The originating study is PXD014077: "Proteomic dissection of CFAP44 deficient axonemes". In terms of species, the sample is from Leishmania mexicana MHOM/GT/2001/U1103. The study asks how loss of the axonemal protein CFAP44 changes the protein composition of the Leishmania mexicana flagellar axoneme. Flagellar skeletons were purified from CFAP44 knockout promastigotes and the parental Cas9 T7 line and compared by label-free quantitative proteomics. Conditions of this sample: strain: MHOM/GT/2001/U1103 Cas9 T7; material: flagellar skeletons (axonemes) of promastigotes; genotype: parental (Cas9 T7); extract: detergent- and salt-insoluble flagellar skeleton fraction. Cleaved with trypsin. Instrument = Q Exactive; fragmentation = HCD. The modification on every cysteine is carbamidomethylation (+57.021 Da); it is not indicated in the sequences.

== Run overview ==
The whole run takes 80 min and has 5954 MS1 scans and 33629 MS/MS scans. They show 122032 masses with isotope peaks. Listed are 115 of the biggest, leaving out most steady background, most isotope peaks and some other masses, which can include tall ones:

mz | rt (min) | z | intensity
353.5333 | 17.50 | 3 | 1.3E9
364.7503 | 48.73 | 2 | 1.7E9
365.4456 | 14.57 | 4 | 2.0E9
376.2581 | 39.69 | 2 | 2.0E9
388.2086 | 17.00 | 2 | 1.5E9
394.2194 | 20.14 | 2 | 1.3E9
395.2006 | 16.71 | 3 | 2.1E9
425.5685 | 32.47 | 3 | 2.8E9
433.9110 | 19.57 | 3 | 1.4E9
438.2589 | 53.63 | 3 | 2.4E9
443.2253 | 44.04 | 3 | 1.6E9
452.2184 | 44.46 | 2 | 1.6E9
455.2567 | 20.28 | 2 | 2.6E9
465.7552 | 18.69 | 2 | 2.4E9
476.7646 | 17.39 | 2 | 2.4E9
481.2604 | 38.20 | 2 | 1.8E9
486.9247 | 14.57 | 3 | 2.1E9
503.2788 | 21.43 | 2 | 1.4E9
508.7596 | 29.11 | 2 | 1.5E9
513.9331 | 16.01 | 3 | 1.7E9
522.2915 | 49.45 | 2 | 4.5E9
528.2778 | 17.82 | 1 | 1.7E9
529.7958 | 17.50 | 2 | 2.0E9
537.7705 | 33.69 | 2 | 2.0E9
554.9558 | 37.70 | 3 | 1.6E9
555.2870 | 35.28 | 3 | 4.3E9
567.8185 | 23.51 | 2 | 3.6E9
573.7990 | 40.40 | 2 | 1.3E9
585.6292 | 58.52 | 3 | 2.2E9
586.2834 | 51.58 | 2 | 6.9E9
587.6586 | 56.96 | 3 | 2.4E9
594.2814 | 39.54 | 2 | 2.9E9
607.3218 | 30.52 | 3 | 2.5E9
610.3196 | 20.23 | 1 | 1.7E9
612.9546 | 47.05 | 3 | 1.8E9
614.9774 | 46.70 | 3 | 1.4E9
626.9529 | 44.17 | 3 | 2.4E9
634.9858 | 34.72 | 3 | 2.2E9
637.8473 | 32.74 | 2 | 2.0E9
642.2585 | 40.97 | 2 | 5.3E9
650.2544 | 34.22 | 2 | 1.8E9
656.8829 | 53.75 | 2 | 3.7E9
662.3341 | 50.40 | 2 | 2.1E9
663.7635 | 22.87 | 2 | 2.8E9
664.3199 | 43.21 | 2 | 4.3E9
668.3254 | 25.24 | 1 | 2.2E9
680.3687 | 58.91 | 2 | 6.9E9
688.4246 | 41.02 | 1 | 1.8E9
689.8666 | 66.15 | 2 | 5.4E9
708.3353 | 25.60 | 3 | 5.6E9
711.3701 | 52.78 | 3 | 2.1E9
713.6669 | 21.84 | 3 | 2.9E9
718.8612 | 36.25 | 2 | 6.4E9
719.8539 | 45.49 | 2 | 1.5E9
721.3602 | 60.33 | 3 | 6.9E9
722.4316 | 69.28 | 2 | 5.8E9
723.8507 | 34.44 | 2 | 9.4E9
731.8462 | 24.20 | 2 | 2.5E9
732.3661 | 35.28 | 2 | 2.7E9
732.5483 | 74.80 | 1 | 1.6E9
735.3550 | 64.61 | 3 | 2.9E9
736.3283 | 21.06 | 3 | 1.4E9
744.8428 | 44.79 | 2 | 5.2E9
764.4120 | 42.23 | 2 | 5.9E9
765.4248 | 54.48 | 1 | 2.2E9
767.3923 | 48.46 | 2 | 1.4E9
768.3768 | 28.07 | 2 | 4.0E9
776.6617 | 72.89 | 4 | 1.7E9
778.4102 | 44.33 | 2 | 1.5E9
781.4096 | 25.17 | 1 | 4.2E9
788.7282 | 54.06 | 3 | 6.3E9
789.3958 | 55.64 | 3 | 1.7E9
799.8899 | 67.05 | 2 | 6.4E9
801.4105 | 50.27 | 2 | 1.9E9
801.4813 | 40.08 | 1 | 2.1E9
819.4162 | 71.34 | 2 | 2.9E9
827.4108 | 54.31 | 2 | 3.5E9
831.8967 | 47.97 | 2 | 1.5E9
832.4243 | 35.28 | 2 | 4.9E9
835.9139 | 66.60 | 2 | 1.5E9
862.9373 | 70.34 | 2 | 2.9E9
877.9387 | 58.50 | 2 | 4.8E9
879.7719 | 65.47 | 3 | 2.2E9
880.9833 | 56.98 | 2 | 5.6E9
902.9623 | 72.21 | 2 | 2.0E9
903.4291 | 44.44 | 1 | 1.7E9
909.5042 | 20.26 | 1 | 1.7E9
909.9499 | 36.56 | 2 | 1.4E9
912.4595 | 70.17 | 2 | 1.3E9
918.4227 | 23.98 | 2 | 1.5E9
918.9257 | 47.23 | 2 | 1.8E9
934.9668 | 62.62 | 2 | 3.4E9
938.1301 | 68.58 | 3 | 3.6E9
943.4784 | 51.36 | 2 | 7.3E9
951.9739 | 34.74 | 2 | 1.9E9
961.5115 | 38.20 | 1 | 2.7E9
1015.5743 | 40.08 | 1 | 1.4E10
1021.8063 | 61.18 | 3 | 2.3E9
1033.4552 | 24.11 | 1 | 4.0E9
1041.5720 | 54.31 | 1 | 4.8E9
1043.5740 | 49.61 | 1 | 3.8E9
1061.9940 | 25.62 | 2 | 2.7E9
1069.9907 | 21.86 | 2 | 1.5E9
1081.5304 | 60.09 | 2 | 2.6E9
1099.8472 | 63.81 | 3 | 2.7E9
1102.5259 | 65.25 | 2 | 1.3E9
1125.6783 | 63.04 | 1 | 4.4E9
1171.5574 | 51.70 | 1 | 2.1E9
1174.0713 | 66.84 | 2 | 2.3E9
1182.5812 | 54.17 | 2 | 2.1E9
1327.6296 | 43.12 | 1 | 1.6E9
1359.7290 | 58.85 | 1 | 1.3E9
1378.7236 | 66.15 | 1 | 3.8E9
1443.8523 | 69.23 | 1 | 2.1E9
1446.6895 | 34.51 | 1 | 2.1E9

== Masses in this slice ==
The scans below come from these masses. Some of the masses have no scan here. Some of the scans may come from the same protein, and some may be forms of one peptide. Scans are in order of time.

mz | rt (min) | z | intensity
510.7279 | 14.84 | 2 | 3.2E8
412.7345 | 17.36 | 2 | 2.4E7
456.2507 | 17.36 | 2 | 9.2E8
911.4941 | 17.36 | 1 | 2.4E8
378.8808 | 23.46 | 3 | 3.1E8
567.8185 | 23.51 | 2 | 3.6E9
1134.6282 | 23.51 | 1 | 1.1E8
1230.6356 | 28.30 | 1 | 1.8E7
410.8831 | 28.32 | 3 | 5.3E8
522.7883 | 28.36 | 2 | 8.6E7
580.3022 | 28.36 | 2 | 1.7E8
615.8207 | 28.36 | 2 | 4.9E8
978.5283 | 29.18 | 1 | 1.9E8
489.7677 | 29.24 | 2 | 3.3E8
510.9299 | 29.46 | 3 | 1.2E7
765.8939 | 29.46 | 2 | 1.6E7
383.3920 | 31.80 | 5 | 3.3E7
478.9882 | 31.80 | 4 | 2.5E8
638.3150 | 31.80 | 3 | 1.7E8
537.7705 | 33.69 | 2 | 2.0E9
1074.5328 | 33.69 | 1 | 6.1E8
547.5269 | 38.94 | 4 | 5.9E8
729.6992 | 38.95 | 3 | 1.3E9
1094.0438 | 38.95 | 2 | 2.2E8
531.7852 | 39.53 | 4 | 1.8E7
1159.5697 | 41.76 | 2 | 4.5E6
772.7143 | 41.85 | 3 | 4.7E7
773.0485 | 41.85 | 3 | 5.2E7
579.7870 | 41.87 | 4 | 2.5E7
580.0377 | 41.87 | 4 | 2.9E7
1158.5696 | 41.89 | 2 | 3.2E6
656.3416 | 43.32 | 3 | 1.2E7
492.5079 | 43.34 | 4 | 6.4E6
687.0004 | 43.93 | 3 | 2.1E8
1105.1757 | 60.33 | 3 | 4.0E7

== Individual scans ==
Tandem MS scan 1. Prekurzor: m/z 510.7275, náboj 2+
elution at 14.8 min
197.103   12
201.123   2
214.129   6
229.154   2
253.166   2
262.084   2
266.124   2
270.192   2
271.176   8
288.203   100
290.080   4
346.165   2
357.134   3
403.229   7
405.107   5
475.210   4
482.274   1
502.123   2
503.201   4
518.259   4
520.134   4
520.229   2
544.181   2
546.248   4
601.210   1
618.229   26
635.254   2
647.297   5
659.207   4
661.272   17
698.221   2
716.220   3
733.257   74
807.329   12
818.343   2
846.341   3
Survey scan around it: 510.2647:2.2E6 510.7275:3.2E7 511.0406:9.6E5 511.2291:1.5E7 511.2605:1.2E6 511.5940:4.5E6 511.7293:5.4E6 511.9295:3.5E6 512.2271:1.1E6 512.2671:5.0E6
Explained peaks: 288.20: y2 | 403.23: y3 | 518.26: y4 | 647.30: y5 | 807.33: y6 | 214.13: b2 | 503.20: b4 | 618.23: b5 | 733.26: b6 | 846.34: b7 | 270.19: y2-H2O | 271.18: y2-NH3 | 197.10: b2-NH3 | 357.13: b3-NH3 | 346.17: a3 | 475.21: a4 | 818.34: a7 | 262.08: internal CE-CO | 290.08: internal CE | 405.11: internal CED | 520.13: internal CEDD
Peptide call: GRCEDDLR
Confidence in the match: 90%
From: Paraflagellar rod protein 2C (LMXM_16_1430, E9AQV6)

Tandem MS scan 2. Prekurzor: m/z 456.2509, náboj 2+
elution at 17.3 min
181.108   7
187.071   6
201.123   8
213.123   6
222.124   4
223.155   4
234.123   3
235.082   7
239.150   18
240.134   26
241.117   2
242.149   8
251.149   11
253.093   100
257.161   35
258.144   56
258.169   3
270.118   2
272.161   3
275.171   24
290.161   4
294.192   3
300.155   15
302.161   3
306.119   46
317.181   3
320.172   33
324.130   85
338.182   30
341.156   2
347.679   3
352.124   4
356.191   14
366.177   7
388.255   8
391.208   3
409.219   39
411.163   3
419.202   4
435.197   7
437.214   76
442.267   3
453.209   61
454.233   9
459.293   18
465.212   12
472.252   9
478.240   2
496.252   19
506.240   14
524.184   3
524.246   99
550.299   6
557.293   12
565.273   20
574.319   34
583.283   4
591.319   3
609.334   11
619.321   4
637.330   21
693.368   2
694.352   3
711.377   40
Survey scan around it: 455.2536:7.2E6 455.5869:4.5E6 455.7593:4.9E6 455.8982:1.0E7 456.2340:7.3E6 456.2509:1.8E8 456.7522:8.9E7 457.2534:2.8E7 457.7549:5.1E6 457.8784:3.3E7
Explained peaks: 275.17: y2 | 388.26: y3 | 459.29: y4 | 574.32: y5 | 711.38: y6 | 356.19: y6++ | 201.12: b2 | 338.18: b3 | 453.21: b4 | 524.25: b5 | 637.33: b6 | 257.16: y2-H2O | 258.14: y2-NH3 | 442.27: y4-NH3 | 557.29: y5-NH3 | 693.37: y6-H2O | 694.35: y6-NH3 | 347.68: y6-NH3++ | 320.17: b3-H2O | 435.20: b4-H2O | 506.24: b5-H2O | 619.32: b6-H2O | 496.25: a5 | 609.33: a6 | 187.07: internal DA | 223.16: internal LH-CO | 242.15: internal IQ | 251.15: internal LH | 253.09: internal HD | 300.16: internal DAI | 324.13: internal HDA | 366.18: internal LHD | 437.21: internal LHDA
Peptide call: SLHDAIQK
Confidence in the match: 99%
From: Paraflagellar rod protein 2C (LMXM_16_1430, E9AQV6)

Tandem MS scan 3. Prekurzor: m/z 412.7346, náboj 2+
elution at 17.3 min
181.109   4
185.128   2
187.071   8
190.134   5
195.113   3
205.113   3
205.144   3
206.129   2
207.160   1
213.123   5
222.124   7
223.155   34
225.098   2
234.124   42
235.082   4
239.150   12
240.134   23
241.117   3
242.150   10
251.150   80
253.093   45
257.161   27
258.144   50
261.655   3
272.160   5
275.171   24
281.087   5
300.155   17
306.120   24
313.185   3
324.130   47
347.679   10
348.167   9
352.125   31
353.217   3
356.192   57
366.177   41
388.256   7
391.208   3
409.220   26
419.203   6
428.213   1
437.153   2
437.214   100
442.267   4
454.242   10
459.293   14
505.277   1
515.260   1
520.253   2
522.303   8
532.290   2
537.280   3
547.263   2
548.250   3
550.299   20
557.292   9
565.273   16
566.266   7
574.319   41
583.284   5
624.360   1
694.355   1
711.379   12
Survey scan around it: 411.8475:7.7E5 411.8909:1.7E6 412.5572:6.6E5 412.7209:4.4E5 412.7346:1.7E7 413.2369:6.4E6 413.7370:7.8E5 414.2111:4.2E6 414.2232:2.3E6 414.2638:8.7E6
Compared with scan 2, this peptide measures about 87.03 Da lighter. The two peak together, so the shorter may have broken off the longer in the ion source. The peaks in common include that scan's y2, y3, y4, y5, y6 and y6++. Shifted by that mass: scan 2's b3 to 251.15 (b2 here), b4 to 366.18 (b3 here), b5 to 437.21 (b4 here), b6 to 550.30 (b5 here).
Explained peaks: 275.17: y2 | 388.26: y3 | 459.29: y4 | 574.32: y5 | 711.38: y6 | 356.19: y6++ | 251.15: b2 | 366.18: b3 | 437.21: b4 | 550.30: b5 | 257.16: y2-H2O | 258.14: y2-NH3 | 442.27: y4-NH3 | 557.29: y5-NH3 | 694.36: y6-NH3 | 347.68: y6-NH3++ | 348.17: b3-H2O | 419.20: b4-H2O | 532.29: b5-H2O | 223.16: a2 | 409.22: a4 | 522.30: a5 | 185.13: internal AI | 187.07: internal DA | 225.10: internal HD-CO | 242.15: internal IQ | 253.09: internal HD | 300.16: internal DAI | 313.19: internal AIQ | 324.13: internal HDA | 428.21: internal DAIQ
Peptide call: LHDAIQK
Confidence in the match: 99%
From: Paraflagellar rod protein 2C (LMXM_16_1430, E9AQV6)

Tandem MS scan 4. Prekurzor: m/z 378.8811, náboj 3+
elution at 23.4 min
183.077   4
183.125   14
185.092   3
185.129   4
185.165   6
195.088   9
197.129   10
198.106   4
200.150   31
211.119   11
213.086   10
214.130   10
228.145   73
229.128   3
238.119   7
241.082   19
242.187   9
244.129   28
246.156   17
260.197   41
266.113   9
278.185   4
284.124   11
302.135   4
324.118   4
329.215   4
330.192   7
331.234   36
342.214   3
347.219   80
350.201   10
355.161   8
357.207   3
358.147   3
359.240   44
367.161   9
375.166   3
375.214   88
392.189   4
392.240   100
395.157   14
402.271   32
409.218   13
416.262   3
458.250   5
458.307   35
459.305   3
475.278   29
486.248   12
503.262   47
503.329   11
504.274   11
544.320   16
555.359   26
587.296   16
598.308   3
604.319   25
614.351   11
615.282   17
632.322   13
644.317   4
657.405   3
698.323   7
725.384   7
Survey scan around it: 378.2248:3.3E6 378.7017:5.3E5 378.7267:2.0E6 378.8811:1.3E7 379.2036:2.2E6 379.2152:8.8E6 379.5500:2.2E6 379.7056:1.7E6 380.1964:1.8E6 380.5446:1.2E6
Explained peaks: 260.20: y2 | 331.23: y3 | 402.27: y4 | 228.15: b2 | 375.21: b3 | 242.19: y2-H2O | 614.35: y6-H2O | 211.12: b2-NH3 | 357.21: b3-H2O | 486.25: b4-NH3 | 615.28: b5-NH3 | 200.15: a2 | 347.22: a3 | 185.13: internal AL | 244.13: internal TAA | 284.12: internal ETA-H2O | 302.14: internal ETA
Peptide call: RAFQETAALK
Confidence in the match: 99%
From: Paraflagellar rod protein 2C (LMXM_16_1430, E9AQV6)

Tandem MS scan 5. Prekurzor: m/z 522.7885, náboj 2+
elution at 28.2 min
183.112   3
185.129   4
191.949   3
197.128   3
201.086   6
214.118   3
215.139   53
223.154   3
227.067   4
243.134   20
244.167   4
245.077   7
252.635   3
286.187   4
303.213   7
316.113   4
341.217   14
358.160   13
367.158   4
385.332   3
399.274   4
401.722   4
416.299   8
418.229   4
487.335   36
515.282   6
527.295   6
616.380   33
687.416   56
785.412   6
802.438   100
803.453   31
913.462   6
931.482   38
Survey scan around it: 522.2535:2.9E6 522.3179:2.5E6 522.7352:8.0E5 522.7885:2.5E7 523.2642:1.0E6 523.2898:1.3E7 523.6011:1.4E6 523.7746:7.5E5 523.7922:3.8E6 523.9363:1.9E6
Explained peaks: 303.21: y2 | 416.30: y3 | 487.34: y4 | 244.17: y4++ | 616.38: y5 | 687.42: y6 | 802.44: y7 | 401.72: y7++ | 931.48: y8 | 243.13: b2 | 358.16: b3 | 286.19: y2-NH3 | 399.27: y3-NH3 | 785.41: y7-NH3 | 913.46: y8-H2O | 215.14: a2 | 185.13: internal AL | 201.09: internal AE | 227.07: internal ED-H2O | 245.08: internal ED | 316.11: internal EDA
Peptide call: LEDAEALKR
Confidence in the match: 99%
From: Paraflagellar rod protein 2C (LMXM_16_1430, E9AQV6)

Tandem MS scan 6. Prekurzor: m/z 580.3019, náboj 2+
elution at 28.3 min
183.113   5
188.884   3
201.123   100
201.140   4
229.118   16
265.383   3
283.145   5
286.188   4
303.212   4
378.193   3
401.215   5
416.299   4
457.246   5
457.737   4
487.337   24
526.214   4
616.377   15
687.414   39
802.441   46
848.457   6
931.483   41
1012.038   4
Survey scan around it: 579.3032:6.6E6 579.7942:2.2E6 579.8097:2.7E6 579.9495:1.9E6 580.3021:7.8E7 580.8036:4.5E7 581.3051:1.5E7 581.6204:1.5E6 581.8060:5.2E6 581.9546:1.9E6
Compared with scan 5, the neutral mass is about 115.03 Da heavier. The two peak together, so the shorter may have broken off the longer in the ion source. Recurring here: scan 5's y2, y3, y4, y5, y6, y7 and y8.
Explained peaks: 303.21: y2 | 416.30: y3 | 487.34: y4 | 616.38: y5 | 687.41: y6 | 802.44: y7 | 931.48: y8 | 229.12: b2 | 286.19: y2-NH3 | 457.74: y8-NH3++ | 526.21: b5-H2O | 201.12: a2
Peptide call: DLEDAEALKR
Confidence in the match: 99%
From: Paraflagellar rod protein 2C (LMXM_16_1430, E9AQV6)

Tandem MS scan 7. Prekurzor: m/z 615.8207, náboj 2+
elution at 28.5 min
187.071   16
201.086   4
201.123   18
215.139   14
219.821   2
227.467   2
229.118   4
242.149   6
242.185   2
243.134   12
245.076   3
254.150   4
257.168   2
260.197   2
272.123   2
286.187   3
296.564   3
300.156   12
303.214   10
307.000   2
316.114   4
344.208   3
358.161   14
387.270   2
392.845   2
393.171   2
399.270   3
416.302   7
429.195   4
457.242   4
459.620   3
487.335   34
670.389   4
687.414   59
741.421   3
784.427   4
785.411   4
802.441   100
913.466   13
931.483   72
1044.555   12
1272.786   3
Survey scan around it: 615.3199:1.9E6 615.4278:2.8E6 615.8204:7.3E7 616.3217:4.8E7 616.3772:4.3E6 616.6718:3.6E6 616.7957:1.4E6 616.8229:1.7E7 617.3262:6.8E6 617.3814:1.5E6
Compared with scan 6, the neutral mass is about 71.04 Da heavier. The two peak together, so the shorter may have broken off the longer in the ion source. The peaks in common include that scan's y2, y3, y4, y6, y7 and y8. Shifted by that mass: scan 6's b2 to 300.16 (b3 here).
Explained peaks: 303.21: y2 | 416.30: y3 | 487.34: y4 | 687.41: y6 | 344.21: y6++ | 802.44: y7 | 931.48: y8 | 187.07: b2 | 300.16: b3 | 429.20: b4 | 286.19: y2-NH3 | 399.27: y3-NH3 | 670.39: y6-NH3 | 784.43: y7-H2O | 785.41: y7-NH3 | 913.47: y8-H2O | 457.24: y8-H2O++ | 201.09: internal AE | 201.12: internal DL-CO | 215.14: internal LE-CO | 229.12: internal DL | 242.19: internal LK | 243.13: internal LE | 245.08: internal ED | 272.12: internal AEA | 316.11: internal EDA | 358.16: internal DLE
Peptide call: ADLEDAEALKR
Confidence in the match: 99%
From: Paraflagellar rod protein 2C (LMXM_16_1430, E9AQV6)

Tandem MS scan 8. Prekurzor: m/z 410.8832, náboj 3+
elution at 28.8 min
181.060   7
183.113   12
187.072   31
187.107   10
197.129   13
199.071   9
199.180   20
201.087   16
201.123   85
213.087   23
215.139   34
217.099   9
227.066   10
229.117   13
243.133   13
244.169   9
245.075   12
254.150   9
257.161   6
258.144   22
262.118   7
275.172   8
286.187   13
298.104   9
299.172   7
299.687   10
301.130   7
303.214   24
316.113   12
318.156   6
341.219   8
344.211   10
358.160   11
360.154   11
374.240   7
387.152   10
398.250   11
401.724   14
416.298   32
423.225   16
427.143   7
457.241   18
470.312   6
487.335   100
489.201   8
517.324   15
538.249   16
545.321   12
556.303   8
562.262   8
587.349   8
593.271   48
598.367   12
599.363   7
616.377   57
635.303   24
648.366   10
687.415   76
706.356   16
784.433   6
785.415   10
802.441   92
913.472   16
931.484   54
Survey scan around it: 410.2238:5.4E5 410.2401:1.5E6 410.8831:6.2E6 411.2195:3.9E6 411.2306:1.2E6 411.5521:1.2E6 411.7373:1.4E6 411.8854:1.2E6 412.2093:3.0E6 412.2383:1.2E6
The same neutral mass as scan 7, in a different charge state and at about the same time. The peaks in common include that scan's b2, y2, y3, y4, y6, y6++, y7 and y8.
Explained peaks: 303.21: y2 | 416.30: y3 | 487.34: y4 | 244.17: y4++ | 616.38: y5 | 687.42: y6 | 344.21: y6++ | 802.44: y7 | 401.72: y7++ | 931.48: y8 | 187.07: b2 | 286.19: y2-NH3 | 470.31: y4-NH3 | 598.37: y5-H2O | 299.69: y5-H2O++ | 784.43: y7-H2O | 785.42: y7-NH3 | 913.47: y8-H2O | 457.24: y8-H2O++ | 201.09: internal AE | 201.12: internal DL-CO | 215.14: internal LE-CO | 227.07: internal ED-H2O | 229.12: internal DL | 243.13: internal LE | 245.08: internal ED | 298.10: internal EDA-H2O | 316.11: internal EDA | 358.16: internal DLE | 387.15: internal DAEA
Peptide call: ADLEDAEALKR
Confidence in the match: 99%
From: Paraflagellar rod protein 2C (LMXM_16_1430, E9AQV6)

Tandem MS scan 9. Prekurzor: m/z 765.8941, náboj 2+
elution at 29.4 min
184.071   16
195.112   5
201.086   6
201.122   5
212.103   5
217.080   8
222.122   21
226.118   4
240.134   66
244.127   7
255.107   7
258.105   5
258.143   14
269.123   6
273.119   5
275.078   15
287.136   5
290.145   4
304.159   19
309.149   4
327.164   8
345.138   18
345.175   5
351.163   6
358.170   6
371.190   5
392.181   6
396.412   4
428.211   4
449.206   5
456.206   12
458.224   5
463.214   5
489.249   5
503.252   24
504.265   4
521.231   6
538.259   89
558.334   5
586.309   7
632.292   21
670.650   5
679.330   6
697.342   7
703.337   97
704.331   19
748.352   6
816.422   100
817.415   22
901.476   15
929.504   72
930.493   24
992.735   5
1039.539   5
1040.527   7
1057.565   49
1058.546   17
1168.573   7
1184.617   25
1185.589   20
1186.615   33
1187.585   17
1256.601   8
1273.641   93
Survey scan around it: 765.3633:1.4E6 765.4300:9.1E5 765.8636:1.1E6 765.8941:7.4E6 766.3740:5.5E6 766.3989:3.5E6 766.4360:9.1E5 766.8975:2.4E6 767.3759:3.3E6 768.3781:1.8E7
Explained peaks: 290.15: y2 | 503.25: y4 | 632.29: y5 | 703.34: y6 | 816.42: y7 | 929.50: y8 | 1057.57: y9 | 1186.62: y10 | 1273.64: y11 | 258.14: b2 | 345.18: b3 | 273.12: y2-NH3 | 1039.54: y9-H2O | 1040.53: y9-NH3 | 1256.60: y11-NH3 | 240.13: b2-H2O | 327.16: b3-H2O | 456.21: b4-H2O | 697.34: b6-H2O | 201.09: internal AE | 217.08: internal SE | 345.14: internal SEQ | 371.19: internal EQL | 428.21: internal IAEN | 458.22: internal SEQL
Peptide call: EKSEQLIAENVDR
Confidence in the match: 99%
From: Paraflagellar rod protein 2C (LMXM_16_1430, E9AQV6)

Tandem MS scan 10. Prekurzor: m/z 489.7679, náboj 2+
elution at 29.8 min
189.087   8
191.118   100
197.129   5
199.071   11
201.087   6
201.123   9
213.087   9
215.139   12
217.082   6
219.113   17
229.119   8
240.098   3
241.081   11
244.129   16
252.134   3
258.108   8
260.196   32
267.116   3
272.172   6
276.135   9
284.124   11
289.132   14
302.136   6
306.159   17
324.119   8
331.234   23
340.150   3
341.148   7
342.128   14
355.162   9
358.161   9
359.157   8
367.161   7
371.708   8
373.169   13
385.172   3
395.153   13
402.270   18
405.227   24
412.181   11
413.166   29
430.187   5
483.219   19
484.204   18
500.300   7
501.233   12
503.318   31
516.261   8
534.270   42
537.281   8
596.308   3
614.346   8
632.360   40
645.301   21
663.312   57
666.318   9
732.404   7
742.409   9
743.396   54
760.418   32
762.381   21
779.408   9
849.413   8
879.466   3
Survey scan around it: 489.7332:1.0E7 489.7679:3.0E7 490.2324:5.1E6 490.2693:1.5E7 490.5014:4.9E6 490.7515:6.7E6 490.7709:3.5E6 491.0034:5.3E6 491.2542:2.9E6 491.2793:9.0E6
Relative to scan 4, the neutral mass is about 156.10 Da lighter. Recurring here: scan 4's y2, y3 and y4. Shifted by that mass: scan 4's b3 to 219.11 (b2 here).
Explained peaks: 260.20: y2 | 331.23: y3 | 402.27: y4 | 503.32: y5 | 632.36: y6 | 760.42: y7 | 219.11: b2 | 614.35: y6-H2O | 742.41: y7-H2O | 743.40: y7-NH3 | 371.71: y7-H2O++ | 191.12: a2 | 244.13: internal TAA | 284.12: internal ETA-H2O | 302.14: internal ETA | 341.15: internal QET-H2O | 359.16: internal QET | 373.17: internal ETAA
Peptide call: AFQETAALK
Confidence in the match: 99%
From: Paraflagellar rod protein 2C (LMXM_16_1430, E9AQV6)
Likely interfering peptide: ESVEEVMR (2+), giving 217.08: b2 | 306.16: y2 | 405.23: y3 | 534.27: y4 | 663.31: y5 | 762.38: y6 | 849.41: y7

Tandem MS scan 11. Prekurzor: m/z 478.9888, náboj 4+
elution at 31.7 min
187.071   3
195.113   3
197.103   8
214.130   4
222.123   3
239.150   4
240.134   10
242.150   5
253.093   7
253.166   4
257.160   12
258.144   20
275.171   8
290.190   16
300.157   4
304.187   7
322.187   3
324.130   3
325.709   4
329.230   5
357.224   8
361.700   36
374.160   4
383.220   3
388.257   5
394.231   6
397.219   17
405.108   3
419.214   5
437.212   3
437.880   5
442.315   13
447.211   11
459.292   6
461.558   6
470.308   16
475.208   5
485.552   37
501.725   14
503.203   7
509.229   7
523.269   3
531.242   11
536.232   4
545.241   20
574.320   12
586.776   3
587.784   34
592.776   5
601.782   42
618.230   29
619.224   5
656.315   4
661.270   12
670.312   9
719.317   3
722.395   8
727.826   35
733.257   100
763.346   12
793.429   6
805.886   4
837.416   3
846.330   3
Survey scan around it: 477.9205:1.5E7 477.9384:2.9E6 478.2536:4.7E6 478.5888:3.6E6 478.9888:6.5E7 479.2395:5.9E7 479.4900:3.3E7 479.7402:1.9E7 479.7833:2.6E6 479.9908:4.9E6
Relative to scan 1, this peptide measures about 892.49 Da heavier. The peaks in common include scan 1's b2, b4, b5 and b6.
Explained peaks: 275.17: y2 | 388.26: y3 | 459.29: y4 | 574.32: y5 | 394.23: y10+++ | 214.13: b2 | 374.16: b3 | 503.20: b4 | 618.23: b5 | 733.26: b6 | 501.73: b8++ | 545.24: b9++ | 601.78: b10++ | 670.31: b11++ | 447.21: b11+++ | 727.83: b12++ | 485.55: b12+++ | 763.35: b13++ | 509.23: b13+++ | 257.16: y2-H2O | 258.14: y2-NH3 | 197.10: b2-NH3 | 536.23: b9-H2O++ | 592.78: b10-H2O++ | 719.32: b12-NH3++ | 475.21: a4 | 187.07: internal DA | 242.15: internal IQ | 253.09: internal HD | 300.16: internal DAI | 324.13: internal HDA | 357.22: internal LRS | 405.11: internal CED | 437.21: internal LHDA | 470.31: internal LRSL
Peptide call: GRCEDDLRSLHDAIQK
Confidence in the match: 99%
From: Paraflagellar rod protein 2C (LMXM_16_1430, E9AQV6)

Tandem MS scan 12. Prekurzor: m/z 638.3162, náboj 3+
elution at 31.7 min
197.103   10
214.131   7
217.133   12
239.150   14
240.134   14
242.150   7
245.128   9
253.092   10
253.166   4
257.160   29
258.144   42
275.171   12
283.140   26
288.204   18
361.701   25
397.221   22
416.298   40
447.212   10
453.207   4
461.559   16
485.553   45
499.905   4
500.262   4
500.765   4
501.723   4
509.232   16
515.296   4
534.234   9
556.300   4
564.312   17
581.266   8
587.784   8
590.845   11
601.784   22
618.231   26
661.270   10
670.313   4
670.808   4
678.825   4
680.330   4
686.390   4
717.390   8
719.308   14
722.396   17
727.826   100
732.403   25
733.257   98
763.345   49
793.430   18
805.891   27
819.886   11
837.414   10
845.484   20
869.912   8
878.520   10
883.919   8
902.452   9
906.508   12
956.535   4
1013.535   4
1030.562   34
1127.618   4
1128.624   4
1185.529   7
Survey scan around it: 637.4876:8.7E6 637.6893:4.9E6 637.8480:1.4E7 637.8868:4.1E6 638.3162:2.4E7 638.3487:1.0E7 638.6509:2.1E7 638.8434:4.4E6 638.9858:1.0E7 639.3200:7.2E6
Same neutral mass as scan 11, at another charge and at about the same time. The peaks in common include that scan's b5, b6, b8++, b10++, b11++, b12++, b13++ and y2.
Explained peaks: 275.17: y2 | 590.85: y10++ | 214.13: b2 | 618.23: b5 | 733.26: b6 | 501.72: b8++ | 601.78: b10++ | 670.31: b11++ | 727.83: b12++ | 763.35: b13++ | 819.89: b14++ | 883.92: b15++ | 257.16: y2-H2O | 258.14: y2-NH3 | 197.10: b2-NH3 | 1185.53: b10-NH3 | 719.31: b12-NH3++ | 242.15: internal IQ | 253.09: internal HD | 453.21: internal SLHD
Peptide call: GRCEDDLRSLHDAIQK
Confidence in the match: 99%
From: Paraflagellar rod protein 2C (LMXM_16_1430, E9AQV6)
Likely interfering peptide: FPGQLNSDLRK (2+), giving 245.13: b2 | 416.30: y3 | 732.40: y6 | 845.48: y7 | 1030.56: y9 | 1127.62: y10

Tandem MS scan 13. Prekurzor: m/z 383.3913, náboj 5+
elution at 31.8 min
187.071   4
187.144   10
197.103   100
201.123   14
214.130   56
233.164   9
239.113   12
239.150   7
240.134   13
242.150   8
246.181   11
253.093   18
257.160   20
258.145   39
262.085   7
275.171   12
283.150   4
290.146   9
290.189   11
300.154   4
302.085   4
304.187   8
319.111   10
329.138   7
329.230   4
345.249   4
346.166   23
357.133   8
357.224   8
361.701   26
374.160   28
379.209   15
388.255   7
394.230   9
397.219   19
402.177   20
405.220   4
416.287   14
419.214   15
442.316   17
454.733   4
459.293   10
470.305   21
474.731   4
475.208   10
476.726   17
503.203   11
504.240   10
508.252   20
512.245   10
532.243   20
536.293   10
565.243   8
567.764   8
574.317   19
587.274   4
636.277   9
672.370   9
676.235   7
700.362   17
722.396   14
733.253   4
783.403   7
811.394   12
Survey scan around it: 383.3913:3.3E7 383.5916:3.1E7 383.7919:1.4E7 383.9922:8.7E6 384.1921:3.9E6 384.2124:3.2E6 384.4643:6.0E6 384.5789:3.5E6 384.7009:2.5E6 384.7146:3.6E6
The same neutral mass as scan 11, at another charge and at about the same time. Recurring here: that scan's b3, b4, b6, y2, y3, y4, y5 and y10+++.
Explained peaks: 275.17: y2 | 388.26: y3 | 459.29: y4 | 574.32: y5 | 394.23: y10+++ | 214.13: b2 | 374.16: b3 | 503.20: b4 | 733.25: b6 | 257.16: y2-H2O | 258.15: y2-NH3 | 197.10: b2-NH3 | 357.13: b3-NH3 | 346.17: a3 | 475.21: a4 | 300.15: internal DAI | 357.22: internal LRS | 470.31: internal LRSL
Peptide call: GRCEDDLRSLHDAIQK
Confidence in the match: 99%
From: Paraflagellar rod protein 2C (LMXM_16_1430, E9AQV6)

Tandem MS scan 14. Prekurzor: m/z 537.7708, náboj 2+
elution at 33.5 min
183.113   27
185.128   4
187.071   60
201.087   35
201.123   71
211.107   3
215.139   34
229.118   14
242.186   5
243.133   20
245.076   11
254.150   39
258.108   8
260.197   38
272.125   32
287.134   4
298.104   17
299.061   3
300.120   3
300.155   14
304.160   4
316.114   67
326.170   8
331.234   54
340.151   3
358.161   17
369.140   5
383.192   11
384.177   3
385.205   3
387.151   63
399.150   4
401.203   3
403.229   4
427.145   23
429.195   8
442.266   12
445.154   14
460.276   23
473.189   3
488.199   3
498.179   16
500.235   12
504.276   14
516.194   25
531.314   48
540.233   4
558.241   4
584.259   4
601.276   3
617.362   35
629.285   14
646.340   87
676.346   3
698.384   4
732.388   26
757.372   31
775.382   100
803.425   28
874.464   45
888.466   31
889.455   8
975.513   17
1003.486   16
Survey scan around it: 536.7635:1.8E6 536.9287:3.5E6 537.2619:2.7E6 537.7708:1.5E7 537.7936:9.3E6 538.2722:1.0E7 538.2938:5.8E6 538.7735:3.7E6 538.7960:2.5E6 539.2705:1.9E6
Compared with scan 7, this peptide measures about 156.10 Da lighter. Recurring here: that scan's b2, b3 and b4. Moved by the same mass: that scan's y3 to 260.20 (y2 here), y4 to 331.23 (y3 here), y6 to 531.31 (y5 here), y7 to 646.34 (y6 here), y8 to 775.38 (y7 here).
Explained peaks: 260.20: y2 | 331.23: y3 | 460.28: y4 | 531.31: y5 | 646.34: y6 | 775.38: y7 | 888.47: y8 | 1003.49: y9 | 187.07: b2 | 300.16: b3 | 429.20: b4 | 242.19: y2-H2O | 442.27: y4-H2O | 757.37: y7-H2O | 401.20: a4 | 272.13: internal AEA | 298.10: internal EDA-H2O | 316.11: internal EDA | 340.15: internal DLE-H2O | 358.16: internal DLE | 385.21: internal AEAL | 387.15: internal DAEA | 445.15: internal EDAE | 473.19: internal DLED
Peptide call: ADLEDAEALK
Confidence in the match: 99%
From: Paraflagellar rod protein 2C (LMXM_16_1430, E9AQV6)

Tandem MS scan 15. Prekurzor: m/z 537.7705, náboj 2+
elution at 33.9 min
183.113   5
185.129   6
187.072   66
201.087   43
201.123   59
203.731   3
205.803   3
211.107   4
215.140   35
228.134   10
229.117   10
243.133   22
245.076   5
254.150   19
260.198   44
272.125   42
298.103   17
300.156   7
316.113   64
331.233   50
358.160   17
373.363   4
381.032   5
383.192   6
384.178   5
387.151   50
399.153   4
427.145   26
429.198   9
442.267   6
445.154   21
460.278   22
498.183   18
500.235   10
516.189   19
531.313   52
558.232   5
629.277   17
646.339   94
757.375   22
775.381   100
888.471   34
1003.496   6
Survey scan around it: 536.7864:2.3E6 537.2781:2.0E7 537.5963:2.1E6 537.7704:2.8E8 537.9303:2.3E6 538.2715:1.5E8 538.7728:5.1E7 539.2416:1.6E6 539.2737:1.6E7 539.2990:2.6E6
The same precursor as scan 14 and at about the same time. The peaks in common include that scan's y2, y3, y4, y5, y6, y7, y8 and y9.
Explained peaks: 260.20: y2 | 331.23: y3 | 460.28: y4 | 531.31: y5 | 646.34: y6 | 775.38: y7 | 888.47: y8 | 1003.50: y9 | 187.07: b2 | 300.16: b3 | 429.20: b4 | 442.27: y4-H2O | 757.38: y7-H2O | 185.13: internal AL | 201.09: internal AE | 201.12: internal DL-CO | 215.14: internal LE-CO | 229.12: internal DL | 243.13: internal LE | 245.08: internal ED | 272.13: internal AEA | 298.10: internal EDA-H2O | 316.11: internal EDA | 358.16: internal DLE | 387.15: internal DAEA | 445.15: internal EDAE
Peptide call: ADLEDAEALK
Confidence in the match: 99%
From: Paraflagellar rod protein 2C (LMXM_16_1430, E9AQV6)

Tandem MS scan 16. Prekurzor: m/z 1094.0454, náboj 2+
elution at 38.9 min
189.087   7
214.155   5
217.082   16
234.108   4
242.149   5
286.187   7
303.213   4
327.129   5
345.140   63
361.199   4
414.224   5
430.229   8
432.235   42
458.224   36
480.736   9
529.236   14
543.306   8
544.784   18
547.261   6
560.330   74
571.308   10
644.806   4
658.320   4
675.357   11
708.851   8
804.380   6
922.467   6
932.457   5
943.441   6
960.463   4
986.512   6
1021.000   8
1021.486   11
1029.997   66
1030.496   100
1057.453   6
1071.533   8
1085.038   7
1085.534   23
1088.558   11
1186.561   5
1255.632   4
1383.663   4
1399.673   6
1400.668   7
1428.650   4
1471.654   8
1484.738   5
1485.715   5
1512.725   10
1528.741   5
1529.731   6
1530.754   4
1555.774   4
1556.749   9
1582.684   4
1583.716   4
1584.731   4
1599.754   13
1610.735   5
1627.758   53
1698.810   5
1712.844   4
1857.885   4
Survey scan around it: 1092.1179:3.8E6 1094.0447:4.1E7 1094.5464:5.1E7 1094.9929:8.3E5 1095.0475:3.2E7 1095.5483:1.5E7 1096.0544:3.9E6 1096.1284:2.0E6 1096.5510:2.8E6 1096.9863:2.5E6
Explained peaks: 303.21: y2 | 560.33: y4 | 675.36: y5 | 932.46: y7 | 1088.56: y8 | 708.85: y11++ | 217.08: b2 | 345.14: b3 | 458.22: b4 | 571.31: b5 | 1255.63: b11 | 1512.73: b13 | 1627.76: b14 | 286.19: y2-NH3 | 543.31: y4-NH3 | 1071.53: y8-NH3 | 1186.56: y9-NH3 | 1399.67: y11-NH3 | 1599.75: y13-NH3 | 1712.84: y14-NH3 | 327.13: b3-H2O | 1610.74: b14-NH3 | 189.09: a2 | 430.23: a4 | 1484.74: a13 | 1085.04: parent-H2O++ | 1085.53: parent-NH3++ | 214.16: internal QL-CO | 242.15: internal QL | 414.22: internal AWR | 529.24: internal DRQE | 1400.67: y11-NH3 isotope
Peptide call: SEQLIAENVDRQEDAWRK
Confidence in the match: 99%
From: Paraflagellar rod protein 2C (LMXM_16_1430, E9AQV6)

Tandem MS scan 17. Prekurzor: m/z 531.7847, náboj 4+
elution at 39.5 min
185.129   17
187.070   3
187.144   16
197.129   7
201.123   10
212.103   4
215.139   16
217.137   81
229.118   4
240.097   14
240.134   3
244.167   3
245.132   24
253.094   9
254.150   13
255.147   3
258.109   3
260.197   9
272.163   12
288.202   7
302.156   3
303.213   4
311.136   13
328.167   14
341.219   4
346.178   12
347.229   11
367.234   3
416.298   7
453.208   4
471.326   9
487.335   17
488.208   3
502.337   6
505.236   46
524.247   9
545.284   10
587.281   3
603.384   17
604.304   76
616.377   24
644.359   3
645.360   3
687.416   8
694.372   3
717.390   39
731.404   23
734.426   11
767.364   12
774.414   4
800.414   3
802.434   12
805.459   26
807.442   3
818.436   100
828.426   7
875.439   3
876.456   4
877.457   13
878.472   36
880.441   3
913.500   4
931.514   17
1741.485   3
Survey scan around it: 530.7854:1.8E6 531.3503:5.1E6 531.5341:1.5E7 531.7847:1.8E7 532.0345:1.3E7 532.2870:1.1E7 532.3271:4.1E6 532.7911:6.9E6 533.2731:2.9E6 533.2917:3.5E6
Explained peaks: 303.21: y2 | 416.30: y3 | 487.34: y4 | 244.17: y4++ | 616.38: y5 | 687.42: y6 | 802.43: y7 | 201.12: b2 | 453.21: b4 | 524.25: b5 | 876.46: b8-NH3 | 877.46: b8-NH3 isotope
Peptide call: SLHDAIQKADLEDAEALKR with an M+1 precursor
Confidence in the match: 90%
From: Paraflagellar rod protein 2C (LMXM_16_1430, E9AQV6)

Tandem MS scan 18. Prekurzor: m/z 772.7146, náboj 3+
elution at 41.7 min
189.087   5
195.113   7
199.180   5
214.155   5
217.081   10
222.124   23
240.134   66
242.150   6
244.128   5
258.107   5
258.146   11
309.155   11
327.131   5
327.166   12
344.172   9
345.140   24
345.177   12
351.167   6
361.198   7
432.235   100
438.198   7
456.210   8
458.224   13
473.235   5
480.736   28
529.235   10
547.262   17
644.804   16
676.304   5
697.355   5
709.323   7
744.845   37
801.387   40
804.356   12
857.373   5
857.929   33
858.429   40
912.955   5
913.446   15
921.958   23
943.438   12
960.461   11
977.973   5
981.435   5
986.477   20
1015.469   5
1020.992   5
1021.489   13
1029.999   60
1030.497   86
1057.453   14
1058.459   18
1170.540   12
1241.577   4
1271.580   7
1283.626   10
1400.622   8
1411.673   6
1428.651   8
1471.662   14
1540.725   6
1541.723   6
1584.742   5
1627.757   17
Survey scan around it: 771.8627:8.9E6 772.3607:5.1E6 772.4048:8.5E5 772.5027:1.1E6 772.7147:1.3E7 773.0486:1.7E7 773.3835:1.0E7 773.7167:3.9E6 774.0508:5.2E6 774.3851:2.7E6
Explained peaks: 361.20: y2 | 432.24: y3 | 547.26: y4 | 676.30: y5 | 804.36: y6 | 960.46: y7 | 480.74: y7++ | 644.80: y10++ | 709.32: y11++ | 744.85: y12++ | 801.39: y13++ | 857.93: y14++ | 921.96: y15++ | 986.48: y16++ | 1030.00: y17++ | 258.15: b2 | 345.18: b3 | 344.17: y2-NH3 | 943.44: y7-NH3 | 1058.46: y8-NH3 | 1271.58: y10-NH3 | 1400.62: y11-NH3 | 1471.66: y12-NH3 | 1584.74: y13-NH3 | 912.96: y15-H2O++ | 913.45: y15-NH3++ | 977.97: y16-NH3++ | 1020.99: y17-H2O++ | 1021.49: y17-NH3++ | 240.13: b2-H2O | 327.17: b3-H2O | 456.21: b4-H2O | 697.36: b6-H2O | 189.09: internal SE-CO | 214.16: internal QL-CO | 217.08: internal SE | 242.15: internal QL | 258.11: internal EQ | 327.13: internal SEQ-H2O | 345.14: internal SEQ | 458.22: internal SEQL | 473.24: internal KSEQ | 529.24: internal DRQE | 858.43: y14++ isotope | 1030.50: y17++ isotope
Peptide call: EKSEQLIAENVDRQEDAWR
Confidence in the match: 99%
From: Paraflagellar rod protein 2C (LMXM_16_1430, E9AQV6)

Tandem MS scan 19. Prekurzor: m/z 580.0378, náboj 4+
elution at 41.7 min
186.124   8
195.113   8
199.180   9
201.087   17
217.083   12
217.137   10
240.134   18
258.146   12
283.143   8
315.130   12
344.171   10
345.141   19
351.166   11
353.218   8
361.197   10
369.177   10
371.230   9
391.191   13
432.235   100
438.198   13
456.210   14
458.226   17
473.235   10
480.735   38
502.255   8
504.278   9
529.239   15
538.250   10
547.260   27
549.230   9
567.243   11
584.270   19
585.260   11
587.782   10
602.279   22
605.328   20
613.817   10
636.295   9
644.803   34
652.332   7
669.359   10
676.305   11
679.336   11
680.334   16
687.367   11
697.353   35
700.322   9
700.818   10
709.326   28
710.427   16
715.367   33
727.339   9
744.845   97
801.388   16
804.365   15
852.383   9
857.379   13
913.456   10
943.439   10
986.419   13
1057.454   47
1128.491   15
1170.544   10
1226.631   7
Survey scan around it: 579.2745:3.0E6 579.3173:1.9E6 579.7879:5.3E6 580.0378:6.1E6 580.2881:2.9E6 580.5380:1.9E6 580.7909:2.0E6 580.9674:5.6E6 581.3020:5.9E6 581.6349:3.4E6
Explained peaks: 361.20: y2 | 432.24: y3 | 547.26: y4 | 676.31: y5 | 804.37: y6 | 480.74: y7++ | 538.25: y8++ | 587.78: y9++ | 644.80: y10++ | 709.33: y11++ | 744.85: y12++ | 801.39: y13++ | 258.15: b2 | 602.28: b5 | 715.37: b6 | 344.17: y2-NH3 | 943.44: y7-NH3 | 529.24: y8-H2O++ | 636.30: y10-NH3++ | 700.32: y11-H2O++ | 700.82: y11-NH3++ | 913.46: y15-NH3++ | 240.13: b2-H2O | 456.21: b4-H2O | 584.27: b5-H2O | 697.35: b6-H2O | 687.37: a6 | 201.09: internal AE | 217.08: internal SE | 315.13: internal AEN | 345.14: internal SEQ | 458.23: internal SEQL | 473.24: internal KSEQ
Peptide call: EKSEQLIAENVDRQEDAWR with an M+1 precursor
Confidence in the match: 99%
From: Paraflagellar rod protein 2C (LMXM_16_1430, E9AQV6)

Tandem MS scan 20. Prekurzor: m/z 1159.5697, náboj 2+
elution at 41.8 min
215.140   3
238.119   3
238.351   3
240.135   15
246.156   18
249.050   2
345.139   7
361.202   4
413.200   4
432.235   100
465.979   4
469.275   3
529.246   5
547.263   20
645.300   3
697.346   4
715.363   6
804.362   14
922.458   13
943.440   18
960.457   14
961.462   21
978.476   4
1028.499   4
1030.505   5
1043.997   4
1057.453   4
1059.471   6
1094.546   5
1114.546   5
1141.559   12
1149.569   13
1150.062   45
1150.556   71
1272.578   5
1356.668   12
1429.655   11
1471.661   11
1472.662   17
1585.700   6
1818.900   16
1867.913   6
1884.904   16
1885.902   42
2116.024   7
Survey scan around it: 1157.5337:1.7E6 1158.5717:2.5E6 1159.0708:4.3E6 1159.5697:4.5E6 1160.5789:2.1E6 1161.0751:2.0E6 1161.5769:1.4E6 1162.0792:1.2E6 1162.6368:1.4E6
Explained peaks: 361.20: y2 | 432.24: y3 | 547.26: y4 | 804.36: y6 | 960.46: y7 | 715.36: b6 | 1356.67: b12 | 1884.90: b16 | 978.48: b17++ | 529.25: y4-H2O | 943.44: y7-NH3 | 1471.66: y12-NH3 | 240.14: b2-H2O | 697.35: b6-H2O | 1149.57: parent-H2O++ | 1150.06: parent-NH3++ | 345.14: internal SEQ | 961.46: y7 isotope | 1150.56: parent-NH3++ isotope | 1472.66: y12-NH3 isotope | 1885.90: b16 isotope
Peptide call: EKSEQLIAENVDRQEDAWR with an M+2 precursor
Confidence in the match: 75%
Alternative assignments: EKSEQLIAENVDRQ(+0.98)EDAWR with an M+1 precursor (confidence 10%); EKSEQLIAEN(+0.98)VDRQEDAWR with an M+1 precursor (confidence 5%)
From: Paraflagellar rod protein 2C (LMXM_16_1430, E9AQV6)

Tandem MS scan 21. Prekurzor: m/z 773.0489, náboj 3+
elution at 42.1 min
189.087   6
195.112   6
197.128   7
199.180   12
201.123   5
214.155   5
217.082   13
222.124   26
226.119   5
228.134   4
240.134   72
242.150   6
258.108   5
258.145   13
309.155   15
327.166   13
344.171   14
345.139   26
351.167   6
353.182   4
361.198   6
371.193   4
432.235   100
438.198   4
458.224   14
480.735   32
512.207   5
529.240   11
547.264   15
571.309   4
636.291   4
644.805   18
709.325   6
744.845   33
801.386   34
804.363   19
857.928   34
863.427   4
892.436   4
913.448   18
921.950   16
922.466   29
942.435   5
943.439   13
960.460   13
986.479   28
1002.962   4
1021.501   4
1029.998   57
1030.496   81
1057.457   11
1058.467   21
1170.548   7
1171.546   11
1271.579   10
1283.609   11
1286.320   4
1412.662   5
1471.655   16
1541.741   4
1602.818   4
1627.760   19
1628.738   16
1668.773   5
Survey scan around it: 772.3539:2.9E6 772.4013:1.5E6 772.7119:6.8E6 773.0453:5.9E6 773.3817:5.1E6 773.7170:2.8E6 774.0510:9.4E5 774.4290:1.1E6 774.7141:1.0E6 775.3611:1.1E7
Explained peaks: 361.20: y2 | 432.24: y3 | 547.26: y4 | 804.36: y6 | 960.46: y7 | 480.74: y7++ | 644.81: y10++ | 709.33: y11++ | 744.85: y12++ | 801.39: y13++ | 857.93: y14++ | 921.95: y15++ | 986.48: y16++ | 1030.00: y17++ | 258.15: b2 | 344.17: y2-NH3 | 943.44: y7-NH3 | 1058.47: y8-NH3 | 529.24: y8-H2O++ | 1271.58: y10-NH3 | 636.29: y10-NH3++ | 1471.66: y12-NH3 | 913.45: y15-NH3++ | 240.13: b2-H2O | 327.17: b3-H2O | 189.09: internal SE-CO | 214.16: internal QL-CO | 217.08: internal SE | 242.15: internal QL | 258.11: internal EQ | 345.14: internal SEQ | 353.18: internal EQL-H2O | 371.19: internal EQL | 458.22: internal SEQL | 1030.50: y17++ isotope
Peptide call: EKSEQLIAENVDRQEDAWR with an M+1 precursor
Confidence in the match: 99%
From: Paraflagellar rod protein 2C (LMXM_16_1430, E9AQV6)

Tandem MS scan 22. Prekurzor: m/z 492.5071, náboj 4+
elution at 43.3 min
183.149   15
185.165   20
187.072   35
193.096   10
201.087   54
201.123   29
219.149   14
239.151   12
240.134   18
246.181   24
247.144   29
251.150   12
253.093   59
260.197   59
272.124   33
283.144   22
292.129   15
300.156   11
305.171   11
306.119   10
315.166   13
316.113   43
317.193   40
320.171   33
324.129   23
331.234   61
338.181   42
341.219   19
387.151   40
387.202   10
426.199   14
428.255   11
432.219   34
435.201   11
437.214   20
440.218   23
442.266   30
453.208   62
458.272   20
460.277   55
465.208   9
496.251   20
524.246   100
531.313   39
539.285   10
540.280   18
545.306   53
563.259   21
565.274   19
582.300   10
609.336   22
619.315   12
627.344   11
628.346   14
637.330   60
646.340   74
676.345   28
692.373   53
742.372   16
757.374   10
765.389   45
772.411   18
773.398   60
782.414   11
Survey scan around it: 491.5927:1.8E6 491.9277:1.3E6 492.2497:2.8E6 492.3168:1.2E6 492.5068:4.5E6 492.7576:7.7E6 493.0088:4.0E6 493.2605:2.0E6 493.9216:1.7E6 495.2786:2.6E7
Against scan 14, this peptide measures about 892.47 Da heavier. Recurring here: scan 14's y2, y3, y4, y5 and y6.
Explained peaks: 260.20: y2 | 331.23: y3 | 460.28: y4 | 531.31: y5 | 646.34: y6 | 201.12: b2 | 338.18: b3 | 453.21: b4 | 524.25: b5 | 637.33: b6 | 765.39: b7 | 540.28: b10++ | 442.27: y4-H2O | 757.37: y7-H2O | 320.17: b3-H2O | 435.20: b4-H2O | 619.32: b6-H2O | 496.25: a5 | 609.34: a6 | 187.07: internal DA | 201.09: internal AE | 251.15: internal LH | 253.09: internal HD | 272.12: internal AEA | 300.16: internal DAI | 315.17: internal KAD | 316.11: internal EDA | 324.13: internal HDA | 387.15: internal DAEA | 437.21: internal LHDA
Peptide call: SLHDAIQKADLEDAEALK
Confidence in the match: 99%
From: Paraflagellar rod protein 2C (LMXM_16_1430, E9AQV6)

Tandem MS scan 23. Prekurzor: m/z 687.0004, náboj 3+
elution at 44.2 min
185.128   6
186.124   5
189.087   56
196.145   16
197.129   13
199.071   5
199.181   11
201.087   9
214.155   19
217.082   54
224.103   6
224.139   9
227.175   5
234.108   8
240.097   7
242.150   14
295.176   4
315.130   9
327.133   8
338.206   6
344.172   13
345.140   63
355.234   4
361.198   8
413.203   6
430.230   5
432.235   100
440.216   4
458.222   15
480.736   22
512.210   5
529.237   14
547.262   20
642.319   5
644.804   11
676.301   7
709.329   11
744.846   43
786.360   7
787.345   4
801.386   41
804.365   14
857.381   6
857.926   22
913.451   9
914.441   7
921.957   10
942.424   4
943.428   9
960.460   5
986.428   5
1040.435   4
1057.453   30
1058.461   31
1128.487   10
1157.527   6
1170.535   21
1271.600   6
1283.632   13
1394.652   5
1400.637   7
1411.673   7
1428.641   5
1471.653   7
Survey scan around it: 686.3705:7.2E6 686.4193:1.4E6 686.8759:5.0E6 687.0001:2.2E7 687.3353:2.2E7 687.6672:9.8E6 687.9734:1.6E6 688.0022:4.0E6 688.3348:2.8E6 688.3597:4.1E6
Against scan 16, the neutral mass is about 128.10 Da lighter. Shared peaks include that scan's b2, b3 and b4. Moved by the same mass, divided by the ion's charge: scan 16's y4 to 432.24 (y3 here), y5 to 547.26 (y4 here), y7 to 804.37 (y6 here), y8 to 960.46 (y7 here), y11++ to 644.80 (y10++ here).
Explained peaks: 361.20: y2 | 432.24: y3 | 547.26: y4 | 676.30: y5 | 804.37: y6 | 960.46: y7 | 480.74: y7++ | 644.80: y10++ | 709.33: y11++ | 744.85: y12++ | 801.39: y13++ | 857.93: y14++ | 921.96: y15++ | 217.08: b2 | 345.14: b3 | 458.22: b4 | 344.17: y2-NH3 | 1058.46: y8-NH3 | 1157.53: y9-NH3 | 1471.65: y12-NH3 | 913.45: y15-NH3++ | 199.07: b2-H2O | 327.13: b3-H2O | 440.22: b4-H2O | 189.09: a2 | 430.23: a4 | 185.13: internal IA | 199.18: internal LI-CO | 201.09: internal AE | 214.16: internal QL-CO | 227.18: internal LI | 242.15: internal QL | 315.13: internal AEN | 355.23: internal QLI | 529.24: internal DRQE
Peptide call: SEQLIAENVDRQEDAWR
Confidence in the match: 99%
From: Paraflagellar rod protein 2C (LMXM_16_1430, E9AQV6)

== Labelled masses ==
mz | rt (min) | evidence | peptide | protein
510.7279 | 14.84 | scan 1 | GRCEDDLR | Paraflagellar rod protein 2C (E9AQV6)
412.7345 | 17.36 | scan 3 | LHDAIQK | Paraflagellar rod protein 2C (E9AQV6)
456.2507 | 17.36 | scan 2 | SLHDAIQK | Paraflagellar rod protein 2C (E9AQV6)
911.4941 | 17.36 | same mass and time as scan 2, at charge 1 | SLHDAIQK | Paraflagellar rod protein 2C (E9AQV6)
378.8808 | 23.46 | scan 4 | RAFQETAALK | Paraflagellar rod protein 2C (E9AQV6)
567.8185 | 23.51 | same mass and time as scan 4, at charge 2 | RAFQETAALK | Paraflagellar rod protein 2C (E9AQV6)
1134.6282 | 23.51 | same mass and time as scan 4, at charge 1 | RAFQETAALK | Paraflagellar rod protein 2C (E9AQV6)
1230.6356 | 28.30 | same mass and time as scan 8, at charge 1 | ADLEDAEALKR | Paraflagellar rod protein 2C (E9AQV6)
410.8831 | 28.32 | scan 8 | ADLEDAEALKR | Paraflagellar rod protein 2C (E9AQV6)
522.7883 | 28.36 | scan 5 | LEDAEALKR | Paraflagellar rod protein 2C (E9AQV6)
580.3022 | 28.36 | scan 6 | DLEDAEALKR | Paraflagellar rod protein 2C (E9AQV6)
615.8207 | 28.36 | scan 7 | ADLEDAEALKR | Paraflagellar rod protein 2C (E9AQV6)
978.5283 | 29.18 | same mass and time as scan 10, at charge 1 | AFQETAALK | Paraflagellar rod protein 2C (E9AQV6)
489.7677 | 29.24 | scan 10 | AFQETAALK | Paraflagellar rod protein 2C (E9AQV6)
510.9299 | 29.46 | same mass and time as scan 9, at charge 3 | EKSEQLIAENVDR | Paraflagellar rod protein 2C (E9AQV6)
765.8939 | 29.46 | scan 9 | EKSEQLIAENVDR | Paraflagellar rod protein 2C (E9AQV6)
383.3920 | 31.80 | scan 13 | GRCEDDLRSLHDAIQK | Paraflagellar rod protein 2C (E9AQV6)
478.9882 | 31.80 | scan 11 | GRCEDDLRSLHDAIQK | Paraflagellar rod protein 2C (E9AQV6)
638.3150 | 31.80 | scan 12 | GRCEDDLRSLHDAIQK | Paraflagellar rod protein 2C (E9AQV6)
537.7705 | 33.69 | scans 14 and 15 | ADLEDAEALK | Paraflagellar rod protein 2C (E9AQV6)
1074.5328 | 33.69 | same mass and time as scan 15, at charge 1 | ADLEDAEALK | Paraflagellar rod protein 2C (E9AQV6)
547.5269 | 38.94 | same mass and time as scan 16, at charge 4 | SEQLIAENVDRQEDAWRK | Paraflagellar rod protein 2C (E9AQV6)
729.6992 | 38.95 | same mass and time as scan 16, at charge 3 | SEQLIAENVDRQEDAWRK | Paraflagellar rod protein 2C (E9AQV6)
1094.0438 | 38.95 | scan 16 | SEQLIAENVDRQEDAWRK | Paraflagellar rod protein 2C (E9AQV6)
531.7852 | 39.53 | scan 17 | SLHDAIQKADLEDAEALKR with an M+1 precursor | Paraflagellar rod protein 2C (E9AQV6)
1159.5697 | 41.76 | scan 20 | EKSEQLIAENVDRQEDAWR with an M+2 precursor (uncertain) | Paraflagellar rod protein 2C (E9AQV6)
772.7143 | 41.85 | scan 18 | EKSEQLIAENVDRQEDAWR | Paraflagellar rod protein 2C (E9AQV6)
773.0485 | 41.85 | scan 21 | EKSEQLIAENVDRQEDAWR with an M+1 precursor | Paraflagellar rod protein 2C (E9AQV6)
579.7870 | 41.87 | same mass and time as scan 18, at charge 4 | EKSEQLIAENVDRQEDAWR | Paraflagellar rod protein 2C (E9AQV6)
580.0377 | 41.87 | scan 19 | EKSEQLIAENVDRQEDAWR with an M+1 precursor | Paraflagellar rod protein 2C (E9AQV6)
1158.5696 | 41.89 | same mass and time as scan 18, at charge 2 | EKSEQLIAENVDRQEDAWR | Paraflagellar rod protein 2C (E9AQV6)
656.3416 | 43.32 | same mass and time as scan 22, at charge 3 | SLHDAIQKADLEDAEALK | Paraflagellar rod protein 2C (E9AQV6)
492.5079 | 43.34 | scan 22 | SLHDAIQKADLEDAEALK | Paraflagellar rod protein 2C (E9AQV6)
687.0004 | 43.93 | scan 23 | SEQLIAENVDRQEDAWR | Paraflagellar rod protein 2C (E9AQV6)
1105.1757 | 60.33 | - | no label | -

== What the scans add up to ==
- Scans 1, 2, 3, 4, 5, 6, 7, 8, 9, 10, 11, 12, 13, 14, 15, 16, 17, 18, 19, 20, 21, 22 and 23: 16 peptides of Paraflagellar rod protein 2C (LMXM_16_1430, E9AQV6). These scans cover residues 343-352, 360-386 and 392-411 of its 668 residues.